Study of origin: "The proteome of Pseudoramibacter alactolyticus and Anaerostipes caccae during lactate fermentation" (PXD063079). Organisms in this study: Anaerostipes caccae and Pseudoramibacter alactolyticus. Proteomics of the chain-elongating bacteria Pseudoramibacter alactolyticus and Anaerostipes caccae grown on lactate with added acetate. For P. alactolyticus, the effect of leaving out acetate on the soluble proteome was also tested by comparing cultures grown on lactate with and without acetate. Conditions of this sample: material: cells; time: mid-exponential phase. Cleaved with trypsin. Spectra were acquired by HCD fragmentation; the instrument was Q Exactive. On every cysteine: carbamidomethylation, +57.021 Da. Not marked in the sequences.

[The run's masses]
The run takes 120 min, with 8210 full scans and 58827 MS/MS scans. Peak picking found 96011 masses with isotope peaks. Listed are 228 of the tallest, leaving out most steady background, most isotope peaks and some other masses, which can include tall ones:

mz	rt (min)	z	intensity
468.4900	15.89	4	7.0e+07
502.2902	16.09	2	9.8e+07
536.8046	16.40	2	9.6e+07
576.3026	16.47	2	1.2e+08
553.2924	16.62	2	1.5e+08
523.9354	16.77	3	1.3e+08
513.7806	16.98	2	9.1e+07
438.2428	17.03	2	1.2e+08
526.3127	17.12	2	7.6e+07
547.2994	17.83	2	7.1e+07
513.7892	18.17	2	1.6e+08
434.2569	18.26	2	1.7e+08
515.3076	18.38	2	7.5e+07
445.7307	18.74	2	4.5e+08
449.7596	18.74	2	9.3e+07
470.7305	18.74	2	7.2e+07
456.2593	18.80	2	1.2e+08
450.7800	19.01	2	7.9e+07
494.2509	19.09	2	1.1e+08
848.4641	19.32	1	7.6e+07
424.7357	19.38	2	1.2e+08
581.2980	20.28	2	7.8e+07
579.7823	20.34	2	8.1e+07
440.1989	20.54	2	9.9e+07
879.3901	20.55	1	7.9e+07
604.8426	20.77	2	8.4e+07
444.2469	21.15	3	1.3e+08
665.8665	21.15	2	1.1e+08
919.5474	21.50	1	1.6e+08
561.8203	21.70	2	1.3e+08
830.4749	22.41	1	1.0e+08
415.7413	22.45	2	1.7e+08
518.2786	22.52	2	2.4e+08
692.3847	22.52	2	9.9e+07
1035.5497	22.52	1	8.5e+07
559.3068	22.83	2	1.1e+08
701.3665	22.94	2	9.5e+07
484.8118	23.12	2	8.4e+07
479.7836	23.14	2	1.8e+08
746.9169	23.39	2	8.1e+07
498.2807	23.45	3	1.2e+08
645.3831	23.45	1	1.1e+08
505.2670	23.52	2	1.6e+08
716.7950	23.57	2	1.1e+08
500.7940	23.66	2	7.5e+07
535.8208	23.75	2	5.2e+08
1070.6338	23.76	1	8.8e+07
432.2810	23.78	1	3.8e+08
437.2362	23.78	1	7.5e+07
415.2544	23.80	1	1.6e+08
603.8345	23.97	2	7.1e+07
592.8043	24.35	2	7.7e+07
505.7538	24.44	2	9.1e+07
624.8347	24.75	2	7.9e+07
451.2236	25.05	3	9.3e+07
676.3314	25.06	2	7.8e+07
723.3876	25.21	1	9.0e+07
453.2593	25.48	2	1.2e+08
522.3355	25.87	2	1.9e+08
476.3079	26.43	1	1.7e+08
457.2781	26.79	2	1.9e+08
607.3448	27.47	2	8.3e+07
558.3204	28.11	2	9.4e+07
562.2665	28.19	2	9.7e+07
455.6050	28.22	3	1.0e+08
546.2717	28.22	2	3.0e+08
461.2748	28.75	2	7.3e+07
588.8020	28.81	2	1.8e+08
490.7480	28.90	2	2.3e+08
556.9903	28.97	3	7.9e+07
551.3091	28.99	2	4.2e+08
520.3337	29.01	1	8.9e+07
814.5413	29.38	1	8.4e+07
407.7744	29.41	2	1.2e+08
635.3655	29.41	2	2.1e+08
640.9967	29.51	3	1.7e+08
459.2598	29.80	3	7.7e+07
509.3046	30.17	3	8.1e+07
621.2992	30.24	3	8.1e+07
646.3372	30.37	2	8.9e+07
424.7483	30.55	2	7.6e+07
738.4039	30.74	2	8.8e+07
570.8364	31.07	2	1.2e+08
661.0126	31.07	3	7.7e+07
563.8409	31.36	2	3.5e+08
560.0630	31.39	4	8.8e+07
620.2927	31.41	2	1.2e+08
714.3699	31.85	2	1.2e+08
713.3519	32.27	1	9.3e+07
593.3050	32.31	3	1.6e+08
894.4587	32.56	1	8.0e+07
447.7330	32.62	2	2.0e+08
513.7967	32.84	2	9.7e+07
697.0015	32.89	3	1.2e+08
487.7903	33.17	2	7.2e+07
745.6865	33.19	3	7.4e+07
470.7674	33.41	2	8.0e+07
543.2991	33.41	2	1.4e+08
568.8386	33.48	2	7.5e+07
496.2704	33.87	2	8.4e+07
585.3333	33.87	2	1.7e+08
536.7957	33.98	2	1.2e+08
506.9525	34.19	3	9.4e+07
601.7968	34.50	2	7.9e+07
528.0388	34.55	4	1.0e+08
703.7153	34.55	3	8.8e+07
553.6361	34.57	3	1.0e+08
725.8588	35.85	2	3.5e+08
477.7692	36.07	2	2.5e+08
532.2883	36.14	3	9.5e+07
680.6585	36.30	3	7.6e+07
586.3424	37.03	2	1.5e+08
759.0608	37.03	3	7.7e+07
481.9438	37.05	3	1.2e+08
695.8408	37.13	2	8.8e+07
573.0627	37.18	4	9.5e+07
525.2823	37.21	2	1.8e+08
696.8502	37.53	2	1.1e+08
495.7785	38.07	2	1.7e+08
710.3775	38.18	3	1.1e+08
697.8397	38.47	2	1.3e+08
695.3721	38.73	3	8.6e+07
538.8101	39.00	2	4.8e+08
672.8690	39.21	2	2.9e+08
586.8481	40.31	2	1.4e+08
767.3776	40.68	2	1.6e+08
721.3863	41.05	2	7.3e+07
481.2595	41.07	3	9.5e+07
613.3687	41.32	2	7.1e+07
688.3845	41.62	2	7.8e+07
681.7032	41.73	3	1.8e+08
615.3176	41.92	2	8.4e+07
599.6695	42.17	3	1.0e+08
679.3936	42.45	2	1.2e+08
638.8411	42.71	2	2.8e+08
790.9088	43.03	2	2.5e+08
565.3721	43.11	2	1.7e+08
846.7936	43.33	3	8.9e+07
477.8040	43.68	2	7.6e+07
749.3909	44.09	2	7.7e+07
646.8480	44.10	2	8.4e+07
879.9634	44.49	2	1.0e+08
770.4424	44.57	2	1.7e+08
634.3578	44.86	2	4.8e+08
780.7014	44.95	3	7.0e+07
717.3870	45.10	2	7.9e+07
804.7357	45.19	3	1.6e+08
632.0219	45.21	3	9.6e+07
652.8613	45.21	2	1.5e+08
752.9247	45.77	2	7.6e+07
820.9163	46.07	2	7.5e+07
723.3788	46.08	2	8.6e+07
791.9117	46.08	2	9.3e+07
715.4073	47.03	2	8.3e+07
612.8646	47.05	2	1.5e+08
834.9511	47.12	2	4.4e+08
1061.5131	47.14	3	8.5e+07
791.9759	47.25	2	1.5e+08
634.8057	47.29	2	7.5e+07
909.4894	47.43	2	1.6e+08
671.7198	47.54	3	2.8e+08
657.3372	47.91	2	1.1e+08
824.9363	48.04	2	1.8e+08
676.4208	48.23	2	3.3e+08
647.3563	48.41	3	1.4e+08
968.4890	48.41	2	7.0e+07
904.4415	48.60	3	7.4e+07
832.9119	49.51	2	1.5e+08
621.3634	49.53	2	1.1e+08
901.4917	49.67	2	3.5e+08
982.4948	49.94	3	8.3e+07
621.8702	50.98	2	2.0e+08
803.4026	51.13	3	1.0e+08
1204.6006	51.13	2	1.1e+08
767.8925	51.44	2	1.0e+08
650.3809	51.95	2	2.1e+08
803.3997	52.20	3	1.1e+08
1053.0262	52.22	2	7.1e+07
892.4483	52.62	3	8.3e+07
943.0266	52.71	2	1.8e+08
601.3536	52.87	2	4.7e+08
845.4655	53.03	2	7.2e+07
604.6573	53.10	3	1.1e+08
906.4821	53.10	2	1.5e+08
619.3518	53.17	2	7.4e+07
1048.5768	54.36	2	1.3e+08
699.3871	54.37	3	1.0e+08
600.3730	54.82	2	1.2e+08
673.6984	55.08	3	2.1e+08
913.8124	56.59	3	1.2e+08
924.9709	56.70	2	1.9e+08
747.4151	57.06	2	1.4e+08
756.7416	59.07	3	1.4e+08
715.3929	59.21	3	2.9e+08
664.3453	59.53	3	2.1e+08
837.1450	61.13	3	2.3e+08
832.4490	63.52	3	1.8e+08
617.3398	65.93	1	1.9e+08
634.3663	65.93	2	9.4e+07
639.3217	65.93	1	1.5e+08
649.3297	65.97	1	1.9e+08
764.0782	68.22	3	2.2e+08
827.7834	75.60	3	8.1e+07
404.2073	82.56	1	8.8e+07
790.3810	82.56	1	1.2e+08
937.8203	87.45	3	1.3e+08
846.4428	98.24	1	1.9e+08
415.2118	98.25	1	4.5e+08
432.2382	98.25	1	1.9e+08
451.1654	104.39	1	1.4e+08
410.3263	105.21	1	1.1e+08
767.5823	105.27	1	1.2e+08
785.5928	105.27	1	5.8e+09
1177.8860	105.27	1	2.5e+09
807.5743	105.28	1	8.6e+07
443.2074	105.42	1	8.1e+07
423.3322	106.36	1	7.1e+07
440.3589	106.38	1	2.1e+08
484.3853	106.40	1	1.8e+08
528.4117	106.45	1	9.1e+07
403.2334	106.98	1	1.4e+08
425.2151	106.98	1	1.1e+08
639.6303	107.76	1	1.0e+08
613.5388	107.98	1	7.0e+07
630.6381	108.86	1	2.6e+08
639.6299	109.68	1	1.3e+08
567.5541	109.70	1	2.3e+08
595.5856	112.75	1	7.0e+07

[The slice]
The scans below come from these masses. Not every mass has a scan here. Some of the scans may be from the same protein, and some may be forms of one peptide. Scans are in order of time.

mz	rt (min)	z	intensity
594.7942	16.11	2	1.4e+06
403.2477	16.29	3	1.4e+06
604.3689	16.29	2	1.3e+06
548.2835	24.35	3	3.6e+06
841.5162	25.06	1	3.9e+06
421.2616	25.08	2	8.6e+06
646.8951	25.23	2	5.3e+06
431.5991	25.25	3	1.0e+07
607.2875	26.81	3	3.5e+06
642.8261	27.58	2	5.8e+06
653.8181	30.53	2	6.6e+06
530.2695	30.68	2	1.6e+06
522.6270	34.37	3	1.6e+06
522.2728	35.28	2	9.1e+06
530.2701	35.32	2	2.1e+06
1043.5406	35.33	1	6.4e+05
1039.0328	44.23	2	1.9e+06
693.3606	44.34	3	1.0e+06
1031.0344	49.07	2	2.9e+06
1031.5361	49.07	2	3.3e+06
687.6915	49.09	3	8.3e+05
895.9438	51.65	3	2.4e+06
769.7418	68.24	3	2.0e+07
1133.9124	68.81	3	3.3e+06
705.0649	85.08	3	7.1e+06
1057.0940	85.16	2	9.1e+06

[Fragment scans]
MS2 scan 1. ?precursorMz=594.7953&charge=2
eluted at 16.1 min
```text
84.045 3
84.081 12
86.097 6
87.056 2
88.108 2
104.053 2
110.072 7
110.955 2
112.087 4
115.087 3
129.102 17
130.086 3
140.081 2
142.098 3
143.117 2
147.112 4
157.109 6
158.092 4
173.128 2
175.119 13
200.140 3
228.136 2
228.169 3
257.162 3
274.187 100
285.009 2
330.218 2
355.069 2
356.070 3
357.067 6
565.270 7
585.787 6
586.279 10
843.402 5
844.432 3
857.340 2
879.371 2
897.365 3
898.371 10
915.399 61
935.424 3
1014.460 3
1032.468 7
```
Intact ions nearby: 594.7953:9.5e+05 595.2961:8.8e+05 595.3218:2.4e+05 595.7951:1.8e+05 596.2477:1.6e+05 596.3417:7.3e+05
Likeliest peptide: RPENATMDVR [0.90]
What each peak is: 175.119 y1, 274.187 y2, 935.424 y8, 1032.468 y9, 915.399 b8, 1014.460 b9, 157.109 y1-H2O, 158.092 y1-NH3, 257.162 y2-NH3, 898.371 b8-NH3, 585.787 parent-H2O^2, 586.279 parent-NH3^2, 84.045 imm. E-H2O, 87.056 imm. N, 104.053 imm. M, 112.087 imm. R-NH3

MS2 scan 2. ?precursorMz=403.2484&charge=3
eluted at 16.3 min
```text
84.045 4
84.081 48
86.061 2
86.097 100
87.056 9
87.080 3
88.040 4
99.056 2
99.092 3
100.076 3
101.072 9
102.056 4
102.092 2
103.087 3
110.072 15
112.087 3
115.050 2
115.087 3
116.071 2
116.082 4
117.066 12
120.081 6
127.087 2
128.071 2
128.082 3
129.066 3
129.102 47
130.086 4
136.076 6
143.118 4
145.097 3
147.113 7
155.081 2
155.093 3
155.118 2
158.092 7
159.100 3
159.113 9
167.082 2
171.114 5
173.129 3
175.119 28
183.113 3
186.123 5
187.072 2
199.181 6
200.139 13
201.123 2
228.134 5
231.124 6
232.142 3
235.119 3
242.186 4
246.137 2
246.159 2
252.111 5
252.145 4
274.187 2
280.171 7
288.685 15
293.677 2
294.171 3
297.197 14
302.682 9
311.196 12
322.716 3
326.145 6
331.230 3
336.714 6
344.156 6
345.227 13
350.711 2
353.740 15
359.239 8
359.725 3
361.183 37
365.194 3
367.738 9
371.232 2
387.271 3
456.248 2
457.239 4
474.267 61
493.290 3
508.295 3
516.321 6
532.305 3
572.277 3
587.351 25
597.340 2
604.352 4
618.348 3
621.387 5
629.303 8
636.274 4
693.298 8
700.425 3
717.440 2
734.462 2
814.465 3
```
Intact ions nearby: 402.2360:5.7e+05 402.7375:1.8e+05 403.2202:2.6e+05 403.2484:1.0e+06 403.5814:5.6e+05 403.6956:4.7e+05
Likeliest peptide: KKHNLLIGER [0.99]
What each peak is: 175.119 y1, 361.183 y3, 474.267 y4, 587.351 y5, 129.102 b2^2, 508.295 b4, 621.387 b5, 311.196 b5^2, 734.462 b6, 367.738 b6^2, 158.092 y1-NH3, 344.156 y3-NH3, 457.239 y4-NH3, 246.137 b4-NH3^2, 604.352 b5-NH3, 302.682 b5-NH3^2, 717.440 b6-NH3, 143.118 internal IG-CO, 171.114 internal IG, 187.072 internal GE, 200.139 internal NL-CO, 228.134 internal NL, 252.111 internal HN, 365.194 internal HNL, 493.290 internal KHNL, 84.045 imm. E-H2O, 84.081 imm. K-NH3, 86.097 imm. L/I, 87.056 imm. N, 102.056 imm. E, 110.072 imm. H, 112.087 imm. R-NH3

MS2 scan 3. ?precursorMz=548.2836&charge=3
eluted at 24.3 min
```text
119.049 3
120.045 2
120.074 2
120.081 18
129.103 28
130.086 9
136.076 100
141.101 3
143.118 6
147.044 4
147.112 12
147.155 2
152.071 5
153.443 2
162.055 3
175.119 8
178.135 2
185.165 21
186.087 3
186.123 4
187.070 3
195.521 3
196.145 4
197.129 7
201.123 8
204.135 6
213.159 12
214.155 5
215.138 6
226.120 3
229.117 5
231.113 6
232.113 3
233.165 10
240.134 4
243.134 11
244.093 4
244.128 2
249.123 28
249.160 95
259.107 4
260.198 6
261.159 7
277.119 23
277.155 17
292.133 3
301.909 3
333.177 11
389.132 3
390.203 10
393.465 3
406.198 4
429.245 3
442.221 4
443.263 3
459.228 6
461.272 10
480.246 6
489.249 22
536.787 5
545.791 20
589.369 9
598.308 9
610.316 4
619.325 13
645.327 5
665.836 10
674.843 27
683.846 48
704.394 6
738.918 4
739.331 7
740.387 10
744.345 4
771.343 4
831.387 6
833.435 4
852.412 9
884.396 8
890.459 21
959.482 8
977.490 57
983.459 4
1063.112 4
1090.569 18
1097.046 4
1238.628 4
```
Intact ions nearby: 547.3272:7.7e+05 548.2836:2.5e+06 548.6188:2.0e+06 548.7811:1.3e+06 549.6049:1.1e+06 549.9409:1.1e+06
Likeliest peptide: YIEFLSGEDKKGEK [0.99]
What each peak is: 147.112 y1, 333.177 y3, 461.272 y4, 589.369 y5, 704.394 y6, 833.435 y7, 890.459 y8, 977.490 y9, 489.249 y9^2, 1090.569 y10, 545.791 y10^2, 619.325 y11^2, 683.846 y12^2, 740.387 y13^2, 277.155 b2, 406.198 b3, 129.103 y1-H2O, 130.086 y1-NH3, 443.263 y4-H2O, 959.482 y9-H2O, 480.246 y9-H2O^2, 536.787 y10-H2O^2, 610.316 y11-H2O^2, 674.843 y12-H2O^2, 249.160 a2, 186.123 internal KG, 187.070 internal GE, 201.123 internal LS, 215.138 internal IE-CO, 233.165 internal FL-CO, 243.134 internal IE, 244.128 internal DK, 249.123 internal EF-CO, 259.107 internal EF-H2O, 261.159 internal FL, 277.119 internal EF, 389.132 internal SGED, 390.203 internal IEF, 429.245 internal DKKG, 120.081 imm. F, 136.076 imm. Y

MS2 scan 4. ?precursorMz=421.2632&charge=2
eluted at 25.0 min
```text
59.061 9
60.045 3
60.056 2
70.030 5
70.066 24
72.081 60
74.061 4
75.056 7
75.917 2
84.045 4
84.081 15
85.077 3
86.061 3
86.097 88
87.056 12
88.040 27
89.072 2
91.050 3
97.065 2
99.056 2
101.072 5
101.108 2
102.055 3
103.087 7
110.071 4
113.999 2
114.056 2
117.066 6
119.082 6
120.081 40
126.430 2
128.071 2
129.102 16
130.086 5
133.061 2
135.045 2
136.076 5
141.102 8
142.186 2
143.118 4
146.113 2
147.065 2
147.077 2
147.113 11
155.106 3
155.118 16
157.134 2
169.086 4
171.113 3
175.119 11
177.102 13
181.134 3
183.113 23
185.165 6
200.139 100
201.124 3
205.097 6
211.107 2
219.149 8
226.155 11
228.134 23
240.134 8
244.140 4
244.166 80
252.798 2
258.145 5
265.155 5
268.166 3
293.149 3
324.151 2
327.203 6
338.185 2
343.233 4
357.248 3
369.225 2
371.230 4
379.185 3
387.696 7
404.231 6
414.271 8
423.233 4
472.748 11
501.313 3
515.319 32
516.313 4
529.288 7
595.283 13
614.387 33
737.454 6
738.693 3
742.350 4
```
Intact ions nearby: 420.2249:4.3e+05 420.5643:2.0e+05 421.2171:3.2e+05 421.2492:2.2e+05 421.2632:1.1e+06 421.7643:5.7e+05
Likeliest peptide: NLVTGLPK [0.99]
What each peak is: 147.113 y1, 244.166 y2, 357.248 y3, 414.271 y4, 515.319 y5, 614.387 y6, 228.134 b2, 327.203 b3, 129.102 y1-H2O, 130.086 y1-NH3, 226.155 y2-H2O, 211.107 b2-NH3, 87.056 a1, 200.139 a2, 143.118 internal GL-CO, 171.113 internal GL, 183.113 internal VT-H2O, 201.124 internal VT, 240.134 internal VTG-H2O, 258.145 internal VTG, 268.166 internal GLP, 371.230 internal LVTG, 70.066 imm. P, 72.081 imm. V, 74.061 imm. T, 84.081 imm. K-NH3, 86.097 imm. L/I, 101.108 imm. K

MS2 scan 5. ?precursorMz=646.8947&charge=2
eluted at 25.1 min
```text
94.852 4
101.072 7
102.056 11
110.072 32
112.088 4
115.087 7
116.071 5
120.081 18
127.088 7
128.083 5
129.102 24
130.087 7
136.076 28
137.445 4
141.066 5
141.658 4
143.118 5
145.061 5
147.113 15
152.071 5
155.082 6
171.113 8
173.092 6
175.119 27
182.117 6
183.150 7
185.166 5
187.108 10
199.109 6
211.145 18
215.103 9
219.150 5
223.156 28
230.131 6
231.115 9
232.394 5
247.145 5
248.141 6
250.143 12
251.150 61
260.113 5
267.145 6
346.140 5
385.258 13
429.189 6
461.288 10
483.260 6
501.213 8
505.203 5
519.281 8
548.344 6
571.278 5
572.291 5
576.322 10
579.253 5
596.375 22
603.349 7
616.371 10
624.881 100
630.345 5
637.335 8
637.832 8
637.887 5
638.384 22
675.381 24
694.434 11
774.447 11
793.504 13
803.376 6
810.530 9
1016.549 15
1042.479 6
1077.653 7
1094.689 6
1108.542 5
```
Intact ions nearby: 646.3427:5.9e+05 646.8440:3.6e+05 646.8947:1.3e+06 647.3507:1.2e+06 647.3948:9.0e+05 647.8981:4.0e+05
Likeliest peptide: TPGNIVAVRPLR [0.90]
What each peak is: 175.119 y1, 385.258 y3, 810.530 y7, 1094.689 y10, 596.375 y11^2, 199.109 b2, 483.260 b5, 694.434 y6-NH3, 793.504 y7-NH3, 1077.653 y10-NH3, 171.113 a2, 637.887 parent-H2O^2, 638.384 parent-NH3^2, 112.088 imm. R-NH3

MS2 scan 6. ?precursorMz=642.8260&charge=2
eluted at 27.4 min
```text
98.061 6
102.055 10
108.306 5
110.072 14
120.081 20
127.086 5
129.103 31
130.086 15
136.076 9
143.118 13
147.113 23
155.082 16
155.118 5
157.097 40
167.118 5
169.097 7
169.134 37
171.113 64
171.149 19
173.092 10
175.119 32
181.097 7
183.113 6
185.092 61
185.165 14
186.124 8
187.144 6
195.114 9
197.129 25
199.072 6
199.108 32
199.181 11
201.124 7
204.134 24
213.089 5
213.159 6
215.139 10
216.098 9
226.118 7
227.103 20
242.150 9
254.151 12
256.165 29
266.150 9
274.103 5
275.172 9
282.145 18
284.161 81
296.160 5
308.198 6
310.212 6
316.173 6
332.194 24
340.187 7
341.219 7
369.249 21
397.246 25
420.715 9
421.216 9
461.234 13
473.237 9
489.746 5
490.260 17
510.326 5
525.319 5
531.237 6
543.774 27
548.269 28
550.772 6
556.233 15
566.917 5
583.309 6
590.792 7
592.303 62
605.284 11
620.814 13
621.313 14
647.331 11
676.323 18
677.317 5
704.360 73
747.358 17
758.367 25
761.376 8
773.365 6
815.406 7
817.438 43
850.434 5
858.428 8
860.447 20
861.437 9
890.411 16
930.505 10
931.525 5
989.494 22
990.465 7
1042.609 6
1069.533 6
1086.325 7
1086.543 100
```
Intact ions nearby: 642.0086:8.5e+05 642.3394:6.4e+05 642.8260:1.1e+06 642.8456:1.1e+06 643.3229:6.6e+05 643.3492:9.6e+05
Likeliest peptide: TPPELAADISDR [0.99]
What each peak is: 175.119 y1, 490.260 y4, 605.284 y5, 676.323 y6, 747.358 y7, 860.447 y8, 989.494 y9, 1086.543 y10, 543.774 y10^2, 592.303 y11^2, 199.108 b2, 296.160 b3, 473.237 y4-NH3, 1069.533 y10-NH3, 181.097 b2-H2O, 171.113 a2, 256.165 internal LAA, 340.187 internal PEL, 102.055 imm. E

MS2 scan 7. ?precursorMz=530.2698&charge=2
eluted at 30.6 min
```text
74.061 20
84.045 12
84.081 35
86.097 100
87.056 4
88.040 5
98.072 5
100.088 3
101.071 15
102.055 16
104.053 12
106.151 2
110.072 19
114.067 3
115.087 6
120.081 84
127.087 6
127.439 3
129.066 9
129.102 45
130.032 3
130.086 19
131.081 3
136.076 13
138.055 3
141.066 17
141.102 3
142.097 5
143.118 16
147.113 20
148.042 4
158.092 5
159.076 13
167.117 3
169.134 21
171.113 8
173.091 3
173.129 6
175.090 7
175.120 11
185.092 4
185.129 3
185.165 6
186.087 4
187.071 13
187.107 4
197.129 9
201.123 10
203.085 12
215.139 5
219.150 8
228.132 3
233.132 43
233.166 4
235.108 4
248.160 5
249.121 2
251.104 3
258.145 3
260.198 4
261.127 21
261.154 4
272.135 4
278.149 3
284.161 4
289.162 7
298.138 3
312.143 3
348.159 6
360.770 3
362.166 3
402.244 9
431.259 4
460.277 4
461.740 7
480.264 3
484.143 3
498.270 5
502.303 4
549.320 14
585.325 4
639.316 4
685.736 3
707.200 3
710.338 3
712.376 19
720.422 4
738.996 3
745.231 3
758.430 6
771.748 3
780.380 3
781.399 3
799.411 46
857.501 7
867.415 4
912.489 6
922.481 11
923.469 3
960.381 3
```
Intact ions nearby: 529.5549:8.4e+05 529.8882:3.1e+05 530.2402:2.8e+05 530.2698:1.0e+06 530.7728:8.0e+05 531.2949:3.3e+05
Likeliest peptide: M(+15.99)LSYFINR [0.99]
What each peak is: 175.120 y1, 289.162 y2, 402.244 y3, 549.320 y4, 712.376 y5, 799.411 y6, 912.489 y7, 261.127 b2, 348.159 b3, 158.092 y1-NH3, 272.135 y2-NH3, 781.399 y6-H2O, 197.129 b2-CH4SO, 284.161 b3-CH4SO, 867.415 b7-H2O, 233.132 a2, 498.270 parent-CH4SO^2, 173.129 internal LS-CO, 201.123 internal LS, 251.104 internal SY, 86.097 imm. L/I, 87.056 imm. N, 104.053 imm. M, 120.081 imm. F, 136.076 imm. Y

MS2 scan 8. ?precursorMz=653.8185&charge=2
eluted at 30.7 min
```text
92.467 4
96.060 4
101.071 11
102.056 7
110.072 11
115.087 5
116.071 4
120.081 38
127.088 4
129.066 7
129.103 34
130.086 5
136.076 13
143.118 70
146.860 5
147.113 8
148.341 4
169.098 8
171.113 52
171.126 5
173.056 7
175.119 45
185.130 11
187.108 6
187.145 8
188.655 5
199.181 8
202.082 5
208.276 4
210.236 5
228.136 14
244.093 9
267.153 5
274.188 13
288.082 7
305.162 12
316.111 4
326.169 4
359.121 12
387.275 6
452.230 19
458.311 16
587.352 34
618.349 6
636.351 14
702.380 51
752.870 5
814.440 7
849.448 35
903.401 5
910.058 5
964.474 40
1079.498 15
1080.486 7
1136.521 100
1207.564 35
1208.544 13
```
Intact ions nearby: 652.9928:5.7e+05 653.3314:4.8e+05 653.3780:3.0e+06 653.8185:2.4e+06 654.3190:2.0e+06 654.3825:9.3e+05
Likeliest peptide: VAGDDFDEAIVR [0.99]
What each peak is: 175.119 y1, 274.188 y2, 387.275 y3, 458.311 y4, 587.352 y5, 702.380 y6, 849.448 y7, 964.474 y8, 1079.498 y9, 1136.521 y10, 1207.564 y11, 171.113 b2, 228.136 b3, 143.118 a2, 101.071 internal AG-CO, 129.066 internal AG, 173.056 internal GD, 185.130 internal AI, 244.093 internal AGD, 288.082 internal GDD, 359.121 internal AGDD, 102.056 imm. E, 120.081 imm. F

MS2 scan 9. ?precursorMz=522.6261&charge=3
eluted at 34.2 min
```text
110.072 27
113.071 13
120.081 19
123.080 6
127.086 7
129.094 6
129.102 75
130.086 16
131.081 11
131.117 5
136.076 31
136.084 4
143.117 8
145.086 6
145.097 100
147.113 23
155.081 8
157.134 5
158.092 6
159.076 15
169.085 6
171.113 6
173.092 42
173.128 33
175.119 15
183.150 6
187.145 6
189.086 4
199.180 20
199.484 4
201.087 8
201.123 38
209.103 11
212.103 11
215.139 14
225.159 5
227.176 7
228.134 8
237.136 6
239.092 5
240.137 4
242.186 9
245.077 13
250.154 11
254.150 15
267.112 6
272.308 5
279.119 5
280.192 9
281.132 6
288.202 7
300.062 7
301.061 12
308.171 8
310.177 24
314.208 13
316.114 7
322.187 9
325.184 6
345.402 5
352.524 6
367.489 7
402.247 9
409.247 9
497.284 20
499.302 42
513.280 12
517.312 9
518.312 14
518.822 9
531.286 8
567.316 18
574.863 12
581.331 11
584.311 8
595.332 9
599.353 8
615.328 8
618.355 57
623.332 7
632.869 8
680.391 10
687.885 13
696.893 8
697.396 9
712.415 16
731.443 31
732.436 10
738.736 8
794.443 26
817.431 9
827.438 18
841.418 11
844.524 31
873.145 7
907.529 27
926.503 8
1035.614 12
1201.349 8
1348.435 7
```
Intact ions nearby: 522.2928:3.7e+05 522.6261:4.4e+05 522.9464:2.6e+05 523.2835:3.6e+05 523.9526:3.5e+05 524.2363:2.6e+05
Likeliest peptide: TAEDIKINIGTVYK selected as M+1 [0.99]
What each peak is: 147.113 y1, 310.177 y2, 409.247 y3, 567.316 y5, 680.391 y6, 794.443 y7, 907.529 y8, 1035.614 y9, 518.312 y9^2, 574.863 y10^2, 696.893 y12^2, 173.092 b2, 129.102 y1-H2O, 130.086 y1-NH3, 687.885 y12-H2O^2, 155.081 b2-H2O, 145.097 a2, 316.114 internal AED, 136.076 imm. Y, 697.396 y12^2 isotope

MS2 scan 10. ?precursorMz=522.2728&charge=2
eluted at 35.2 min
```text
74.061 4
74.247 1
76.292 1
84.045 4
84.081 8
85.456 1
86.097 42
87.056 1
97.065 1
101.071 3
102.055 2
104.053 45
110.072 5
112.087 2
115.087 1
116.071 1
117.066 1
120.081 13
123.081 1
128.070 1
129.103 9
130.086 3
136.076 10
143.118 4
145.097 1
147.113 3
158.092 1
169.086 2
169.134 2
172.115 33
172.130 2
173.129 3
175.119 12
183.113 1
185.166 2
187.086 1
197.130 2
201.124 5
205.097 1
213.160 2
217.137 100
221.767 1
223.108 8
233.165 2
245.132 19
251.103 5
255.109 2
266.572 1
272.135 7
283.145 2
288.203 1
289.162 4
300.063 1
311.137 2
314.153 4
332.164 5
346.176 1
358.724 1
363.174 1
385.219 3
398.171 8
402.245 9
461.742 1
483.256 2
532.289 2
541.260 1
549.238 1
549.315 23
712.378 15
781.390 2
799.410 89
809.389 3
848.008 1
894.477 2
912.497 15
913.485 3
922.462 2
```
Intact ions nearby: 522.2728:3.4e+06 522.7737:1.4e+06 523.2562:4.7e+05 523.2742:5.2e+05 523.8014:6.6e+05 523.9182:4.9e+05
Compared with scan 7, the neutral mass is about 15.99 Da lighter. The peaks in common include scan 7's y1, y2, y3, y4, y5, y6 and y7. Moved by the same mass: that scan's b2 to 245.132, b3 to 332.164.
Likeliest peptide: MLSYFINR [0.99]
What each peak is: 175.119 y1, 289.162 y2, 402.245 y3, 549.315 y4, 712.378 y5, 799.410 y6, 912.497 y7, 245.132 b2, 332.164 b3, 158.092 y1-NH3, 272.135 y2-NH3, 385.219 y3-NH3, 532.289 y4-NH3, 894.477 y7-H2O, 314.153 b3-H2O, 217.137 a2, 173.129 internal LS-CO, 183.113 internal LS-H2O, 201.124 internal LS, 223.108 internal SY-CO, 251.103 internal SY, 283.145 internal YF-CO, 311.137 internal YF, 398.171 internal SYF, 86.097 imm. L/I, 87.056 imm. N, 104.053 imm. M, 112.087 imm. R-NH3, 120.081 imm. F, 136.076 imm. Y

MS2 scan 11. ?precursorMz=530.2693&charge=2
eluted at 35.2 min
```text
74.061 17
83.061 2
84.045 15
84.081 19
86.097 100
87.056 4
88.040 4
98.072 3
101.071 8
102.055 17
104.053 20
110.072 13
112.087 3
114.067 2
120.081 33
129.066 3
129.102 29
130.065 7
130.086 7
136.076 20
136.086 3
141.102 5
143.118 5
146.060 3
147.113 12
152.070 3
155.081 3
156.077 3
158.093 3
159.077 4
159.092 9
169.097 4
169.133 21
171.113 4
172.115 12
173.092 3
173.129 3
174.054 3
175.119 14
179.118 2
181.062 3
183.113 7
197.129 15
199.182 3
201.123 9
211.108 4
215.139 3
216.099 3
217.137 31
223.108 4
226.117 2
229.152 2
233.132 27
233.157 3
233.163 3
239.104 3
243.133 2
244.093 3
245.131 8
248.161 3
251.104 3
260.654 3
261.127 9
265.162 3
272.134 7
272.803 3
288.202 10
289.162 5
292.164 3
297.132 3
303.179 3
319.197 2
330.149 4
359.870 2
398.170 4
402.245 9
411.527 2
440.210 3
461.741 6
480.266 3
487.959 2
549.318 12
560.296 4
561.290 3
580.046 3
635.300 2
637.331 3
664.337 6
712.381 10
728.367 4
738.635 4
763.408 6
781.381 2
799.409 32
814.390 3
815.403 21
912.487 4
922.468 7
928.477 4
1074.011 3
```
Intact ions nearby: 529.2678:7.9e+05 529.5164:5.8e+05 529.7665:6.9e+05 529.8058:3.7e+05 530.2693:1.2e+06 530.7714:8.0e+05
The same precursor as scan 7, but 5 min later. Recurring here: that scan's b2, y1, y2, y3, y4, y5, y6 and y7.
Likeliest peptide: M(+15.99)LSYFINR [0.99]
What each peak is: 175.119 y1, 289.162 y2, 402.245 y3, 549.318 y4, 712.381 y5, 799.409 y6, 912.487 y7, 261.127 b2, 158.093 y1-NH3, 272.134 y2-NH3, 197.129 b2-CH4SO, 330.149 b3-H2O, 233.132 a2, 398.170 internal SYF, 86.097 imm. L/I, 87.056 imm. N, 104.053 imm. M, 112.087 imm. R-NH3, 120.081 imm. F, 136.076 imm. Y

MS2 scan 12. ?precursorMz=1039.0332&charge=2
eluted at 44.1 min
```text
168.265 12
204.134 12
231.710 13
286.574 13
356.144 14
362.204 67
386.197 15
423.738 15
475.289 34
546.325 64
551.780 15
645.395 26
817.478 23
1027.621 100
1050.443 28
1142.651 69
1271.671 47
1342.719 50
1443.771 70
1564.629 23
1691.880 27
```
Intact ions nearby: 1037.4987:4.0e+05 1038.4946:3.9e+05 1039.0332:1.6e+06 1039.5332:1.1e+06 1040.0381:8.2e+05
Likeliest peptide: TGINTM(+15.99)TAEDPLTAVAIGTGK [0.99]
What each peak is: 204.134 y2, 362.204 y4, 475.289 y5, 546.325 y6, 645.395 y7, 817.478 y9, 1027.621 y11, 1142.651 y12, 1271.671 y13, 1342.719 y14, 1443.771 y15, 1691.880 y17, 386.197 b4, 1050.443 b10

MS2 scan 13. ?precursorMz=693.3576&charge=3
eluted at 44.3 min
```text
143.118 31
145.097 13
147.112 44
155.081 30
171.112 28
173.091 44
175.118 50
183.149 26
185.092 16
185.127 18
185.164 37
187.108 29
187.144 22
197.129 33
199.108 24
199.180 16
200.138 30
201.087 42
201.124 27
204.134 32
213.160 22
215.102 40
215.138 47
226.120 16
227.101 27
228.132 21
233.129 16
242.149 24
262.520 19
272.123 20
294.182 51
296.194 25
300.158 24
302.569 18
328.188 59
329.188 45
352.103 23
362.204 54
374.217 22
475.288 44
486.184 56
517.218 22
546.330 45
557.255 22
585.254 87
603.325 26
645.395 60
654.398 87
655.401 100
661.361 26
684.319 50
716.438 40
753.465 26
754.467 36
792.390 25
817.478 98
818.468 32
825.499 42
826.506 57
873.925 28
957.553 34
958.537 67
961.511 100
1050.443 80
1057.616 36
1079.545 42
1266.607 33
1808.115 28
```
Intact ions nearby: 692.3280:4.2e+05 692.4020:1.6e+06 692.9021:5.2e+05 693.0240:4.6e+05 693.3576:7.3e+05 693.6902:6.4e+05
Likeliest peptide: TGINTM(+15.99)TAEDPLTAVAIGTGK selected as M+1 [0.90]
What each peak is: 147.112 y1, 204.134 y2, 362.204 y4, 475.288 y5, 546.330 y6, 645.395 y7, 716.438 y8, 817.478 y9, 1050.443 b10, 187.108 y2-NH3, 173.091 y4-NH3^2, 242.149 internal AVA

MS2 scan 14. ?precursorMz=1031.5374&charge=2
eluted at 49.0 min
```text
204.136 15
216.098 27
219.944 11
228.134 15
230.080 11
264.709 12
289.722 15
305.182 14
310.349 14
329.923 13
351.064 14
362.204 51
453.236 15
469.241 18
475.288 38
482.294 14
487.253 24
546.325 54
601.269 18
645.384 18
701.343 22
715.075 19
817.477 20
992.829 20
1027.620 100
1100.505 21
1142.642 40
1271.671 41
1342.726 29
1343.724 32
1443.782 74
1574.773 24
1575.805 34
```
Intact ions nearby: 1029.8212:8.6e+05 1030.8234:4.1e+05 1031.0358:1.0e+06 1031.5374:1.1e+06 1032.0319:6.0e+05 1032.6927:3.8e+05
Likeliest peptide: TGINTMTAEDPLTAVAIGTGK selected as M+1 [0.99]
What each peak is: 204.136 y2, 305.182 y3, 362.204 y4, 475.288 y5, 546.325 y6, 645.384 y7, 817.477 y9, 1027.620 y11, 1142.642 y12, 1271.671 y13, 1342.726 y14, 1443.782 y15, 487.253 b5, 469.241 b5-H2O, 601.269 b6-NH3, 216.098 internal NT, 228.134 internal IN, 482.294 internal PLTAV, 1343.724 y14 isotope

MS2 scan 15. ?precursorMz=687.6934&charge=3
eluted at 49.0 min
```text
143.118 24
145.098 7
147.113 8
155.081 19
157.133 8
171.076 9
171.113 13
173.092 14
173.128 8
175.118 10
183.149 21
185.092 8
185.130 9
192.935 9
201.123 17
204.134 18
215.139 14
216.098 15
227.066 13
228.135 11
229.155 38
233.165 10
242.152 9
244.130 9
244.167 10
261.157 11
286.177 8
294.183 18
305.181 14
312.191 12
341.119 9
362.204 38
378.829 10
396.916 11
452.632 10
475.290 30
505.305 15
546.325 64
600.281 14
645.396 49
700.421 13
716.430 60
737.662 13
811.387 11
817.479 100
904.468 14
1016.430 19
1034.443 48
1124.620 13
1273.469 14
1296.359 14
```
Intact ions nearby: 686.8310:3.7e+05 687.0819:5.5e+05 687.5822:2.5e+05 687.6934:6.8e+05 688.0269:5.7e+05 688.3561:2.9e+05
Compared with scan 12, the neutral mass is about 15.99 Da lighter. Shared peaks include scan 12's y2, y4, y5, y6, y7 and y9. Shifted by that mass: that scan's b10 to 1034.443.
Likeliest peptide: TGINTMTAEDPLTAVAIGTGK [0.98]
What each peak is: 147.113 y1, 204.134 y2, 305.181 y3, 362.204 y4, 475.290 y5, 546.325 y6, 645.396 y7, 716.430 y8, 817.479 y9, 1034.443 b10, 173.092 y4-NH3^2, 505.305 y11-H2O^2, 1124.620 y12-H2O, 600.281 b6-H2O, 1016.430 b10-H2O, 244.167 a3, 143.118 internal GI-CO, 157.133 internal AI-CO, 171.113 internal GI, 185.130 internal AI, 215.139 internal LT, 216.098 internal NT, 228.135 internal IN, 242.152 internal AVA, 286.177 internal LTA, 294.183 internal PLT-H2O, 312.191 internal PLT

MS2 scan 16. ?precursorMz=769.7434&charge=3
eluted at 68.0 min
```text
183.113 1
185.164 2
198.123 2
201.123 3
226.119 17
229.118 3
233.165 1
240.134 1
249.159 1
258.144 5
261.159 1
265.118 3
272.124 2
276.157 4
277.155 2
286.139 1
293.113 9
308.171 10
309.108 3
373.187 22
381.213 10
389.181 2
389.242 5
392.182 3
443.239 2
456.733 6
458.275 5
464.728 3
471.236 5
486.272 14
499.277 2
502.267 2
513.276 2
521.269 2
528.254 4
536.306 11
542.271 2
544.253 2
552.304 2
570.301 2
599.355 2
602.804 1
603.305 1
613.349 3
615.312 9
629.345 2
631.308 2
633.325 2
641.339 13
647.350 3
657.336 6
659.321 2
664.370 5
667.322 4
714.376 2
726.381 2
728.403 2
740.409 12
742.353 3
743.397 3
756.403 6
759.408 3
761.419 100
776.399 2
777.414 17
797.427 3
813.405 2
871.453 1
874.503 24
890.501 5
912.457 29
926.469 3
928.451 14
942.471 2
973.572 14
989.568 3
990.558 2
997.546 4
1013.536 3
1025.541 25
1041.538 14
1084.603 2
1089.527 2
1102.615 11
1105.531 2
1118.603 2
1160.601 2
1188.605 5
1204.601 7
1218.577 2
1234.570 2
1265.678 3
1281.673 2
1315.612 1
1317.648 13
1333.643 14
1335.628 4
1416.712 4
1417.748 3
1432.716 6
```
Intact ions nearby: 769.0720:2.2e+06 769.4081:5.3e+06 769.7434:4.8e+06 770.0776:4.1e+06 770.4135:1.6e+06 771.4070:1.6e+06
Likeliest peptide: unassigned

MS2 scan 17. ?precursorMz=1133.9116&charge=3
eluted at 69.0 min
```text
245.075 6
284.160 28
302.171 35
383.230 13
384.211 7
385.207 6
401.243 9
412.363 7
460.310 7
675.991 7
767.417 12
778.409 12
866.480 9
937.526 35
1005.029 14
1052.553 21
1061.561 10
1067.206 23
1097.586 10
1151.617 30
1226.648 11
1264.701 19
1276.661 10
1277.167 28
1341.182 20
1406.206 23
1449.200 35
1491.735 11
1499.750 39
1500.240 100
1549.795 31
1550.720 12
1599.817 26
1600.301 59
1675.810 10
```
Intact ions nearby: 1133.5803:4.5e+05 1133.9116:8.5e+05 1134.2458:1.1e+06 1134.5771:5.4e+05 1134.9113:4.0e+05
Likeliest peptide: TVTVTSEETEEALREPAYQIVDAVHNVLER selected as M+1 [0.99]
What each peak is: 767.417 y6, 384.211 y6^2, 866.480 y7, 937.526 y8, 1052.553 y9, 1151.617 y10, 1264.701 y11, 778.409 y13^2, 1005.029 y17^2, 1061.561 y18^2, 1276.661 y22^2, 1341.182 y23^2, 1449.200 y25^2, 1499.750 y26^2, 1599.817 y28^2, 302.171 b3, 401.243 b4, 1675.810 b15, 1491.735 b27^2, 284.160 b3-H2O, 383.230 b4-H2O, 385.207 internal VDAV, 1277.167 y22^2 isotope, 1500.240 y26^2 isotope

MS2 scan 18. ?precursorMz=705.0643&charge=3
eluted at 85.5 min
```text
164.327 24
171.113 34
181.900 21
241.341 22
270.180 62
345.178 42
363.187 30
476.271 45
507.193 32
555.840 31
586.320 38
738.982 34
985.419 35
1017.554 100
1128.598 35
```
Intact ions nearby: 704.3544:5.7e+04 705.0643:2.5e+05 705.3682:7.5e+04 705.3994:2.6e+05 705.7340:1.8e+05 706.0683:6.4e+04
Likeliest peptide: GIVLTGGGSLIQGLEELIESK [0.90]
What each peak is: 363.187 y3, 476.271 y4, 1017.554 y9, 171.113 b2, 270.180 b3, 345.178 y3-H2O

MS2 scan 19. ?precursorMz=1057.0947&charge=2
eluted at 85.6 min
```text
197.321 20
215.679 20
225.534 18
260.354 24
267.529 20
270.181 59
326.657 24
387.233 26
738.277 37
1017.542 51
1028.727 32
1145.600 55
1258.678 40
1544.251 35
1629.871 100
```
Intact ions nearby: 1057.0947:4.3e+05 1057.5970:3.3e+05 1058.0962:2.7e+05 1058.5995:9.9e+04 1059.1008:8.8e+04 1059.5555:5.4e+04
Likeliest peptide: GIVLTGGGSLIQGLEELIESK [0.90]
What each peak is: 1017.542 y9, 1145.600 y10, 1258.678 y11, 1629.871 y16, 270.181 b3

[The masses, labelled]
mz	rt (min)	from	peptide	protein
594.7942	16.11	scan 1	RPENATMDVR	mreB
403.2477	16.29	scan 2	KKHNLLIGER	mreB
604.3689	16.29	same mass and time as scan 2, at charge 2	KKHNLLIGER	mreB
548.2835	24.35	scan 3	YIEFLSGEDKKGEK	mreB
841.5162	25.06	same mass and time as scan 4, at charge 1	NLVTGLPK	mreB
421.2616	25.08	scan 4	NLVTGLPK	mreB
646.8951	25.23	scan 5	TPGNIVAVRPLR	mreB
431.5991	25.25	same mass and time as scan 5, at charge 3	TPGNIVAVRPLR	mreB
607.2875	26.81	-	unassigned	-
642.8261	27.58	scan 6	TPPELAADISDR	mreB
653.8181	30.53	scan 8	VAGDDFDEAIVR	mreB
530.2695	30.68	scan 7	M(+15.99)LSYFINR	mreB
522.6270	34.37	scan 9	TAEDIKINIGTVYK selected as M+1	mreB
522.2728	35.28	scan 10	MLSYFINR	mreB
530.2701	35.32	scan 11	M(+15.99)LSYFINR	mreB
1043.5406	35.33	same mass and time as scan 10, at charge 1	MLSYFINR	mreB
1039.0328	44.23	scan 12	TGINTM(+15.99)TAEDPLTAVAIGTGK	mreB
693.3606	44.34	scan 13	TGINTM(+15.99)TAEDPLTAVAIGTGK selected as M+1	mreB
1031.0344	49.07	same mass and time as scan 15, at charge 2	TGINTMTAEDPLTAVAIGTGK	mreB
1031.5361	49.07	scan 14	TGINTMTAEDPLTAVAIGTGK selected as M+1	mreB
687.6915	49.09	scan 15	TGINTMTAEDPLTAVAIGTGK	mreB
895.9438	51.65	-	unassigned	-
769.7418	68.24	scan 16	unassigned	-
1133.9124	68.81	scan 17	TVTVTSEETEEALREPAYQIVDAVHNVLER selected as M+1	mreB
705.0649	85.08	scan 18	GIVLTGGGSLIQGLEELIESK	mreB
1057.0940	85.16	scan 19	GIVLTGGGSLIQGLEELIESK	mreB

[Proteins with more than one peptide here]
- Scans 1, 2, 3, 4, 5, 6, 7, 8, 9, 10, 11, 12, 13, 14, 15, 17, 18 and 19: 12 peptides of Cell shape-determining protein MreB (mreB, B0MHP8, Anaerostipes caccae). These scans cover residues 55-66, 79-86, 178-189, 193-226 and 229-334 of its 334 residues.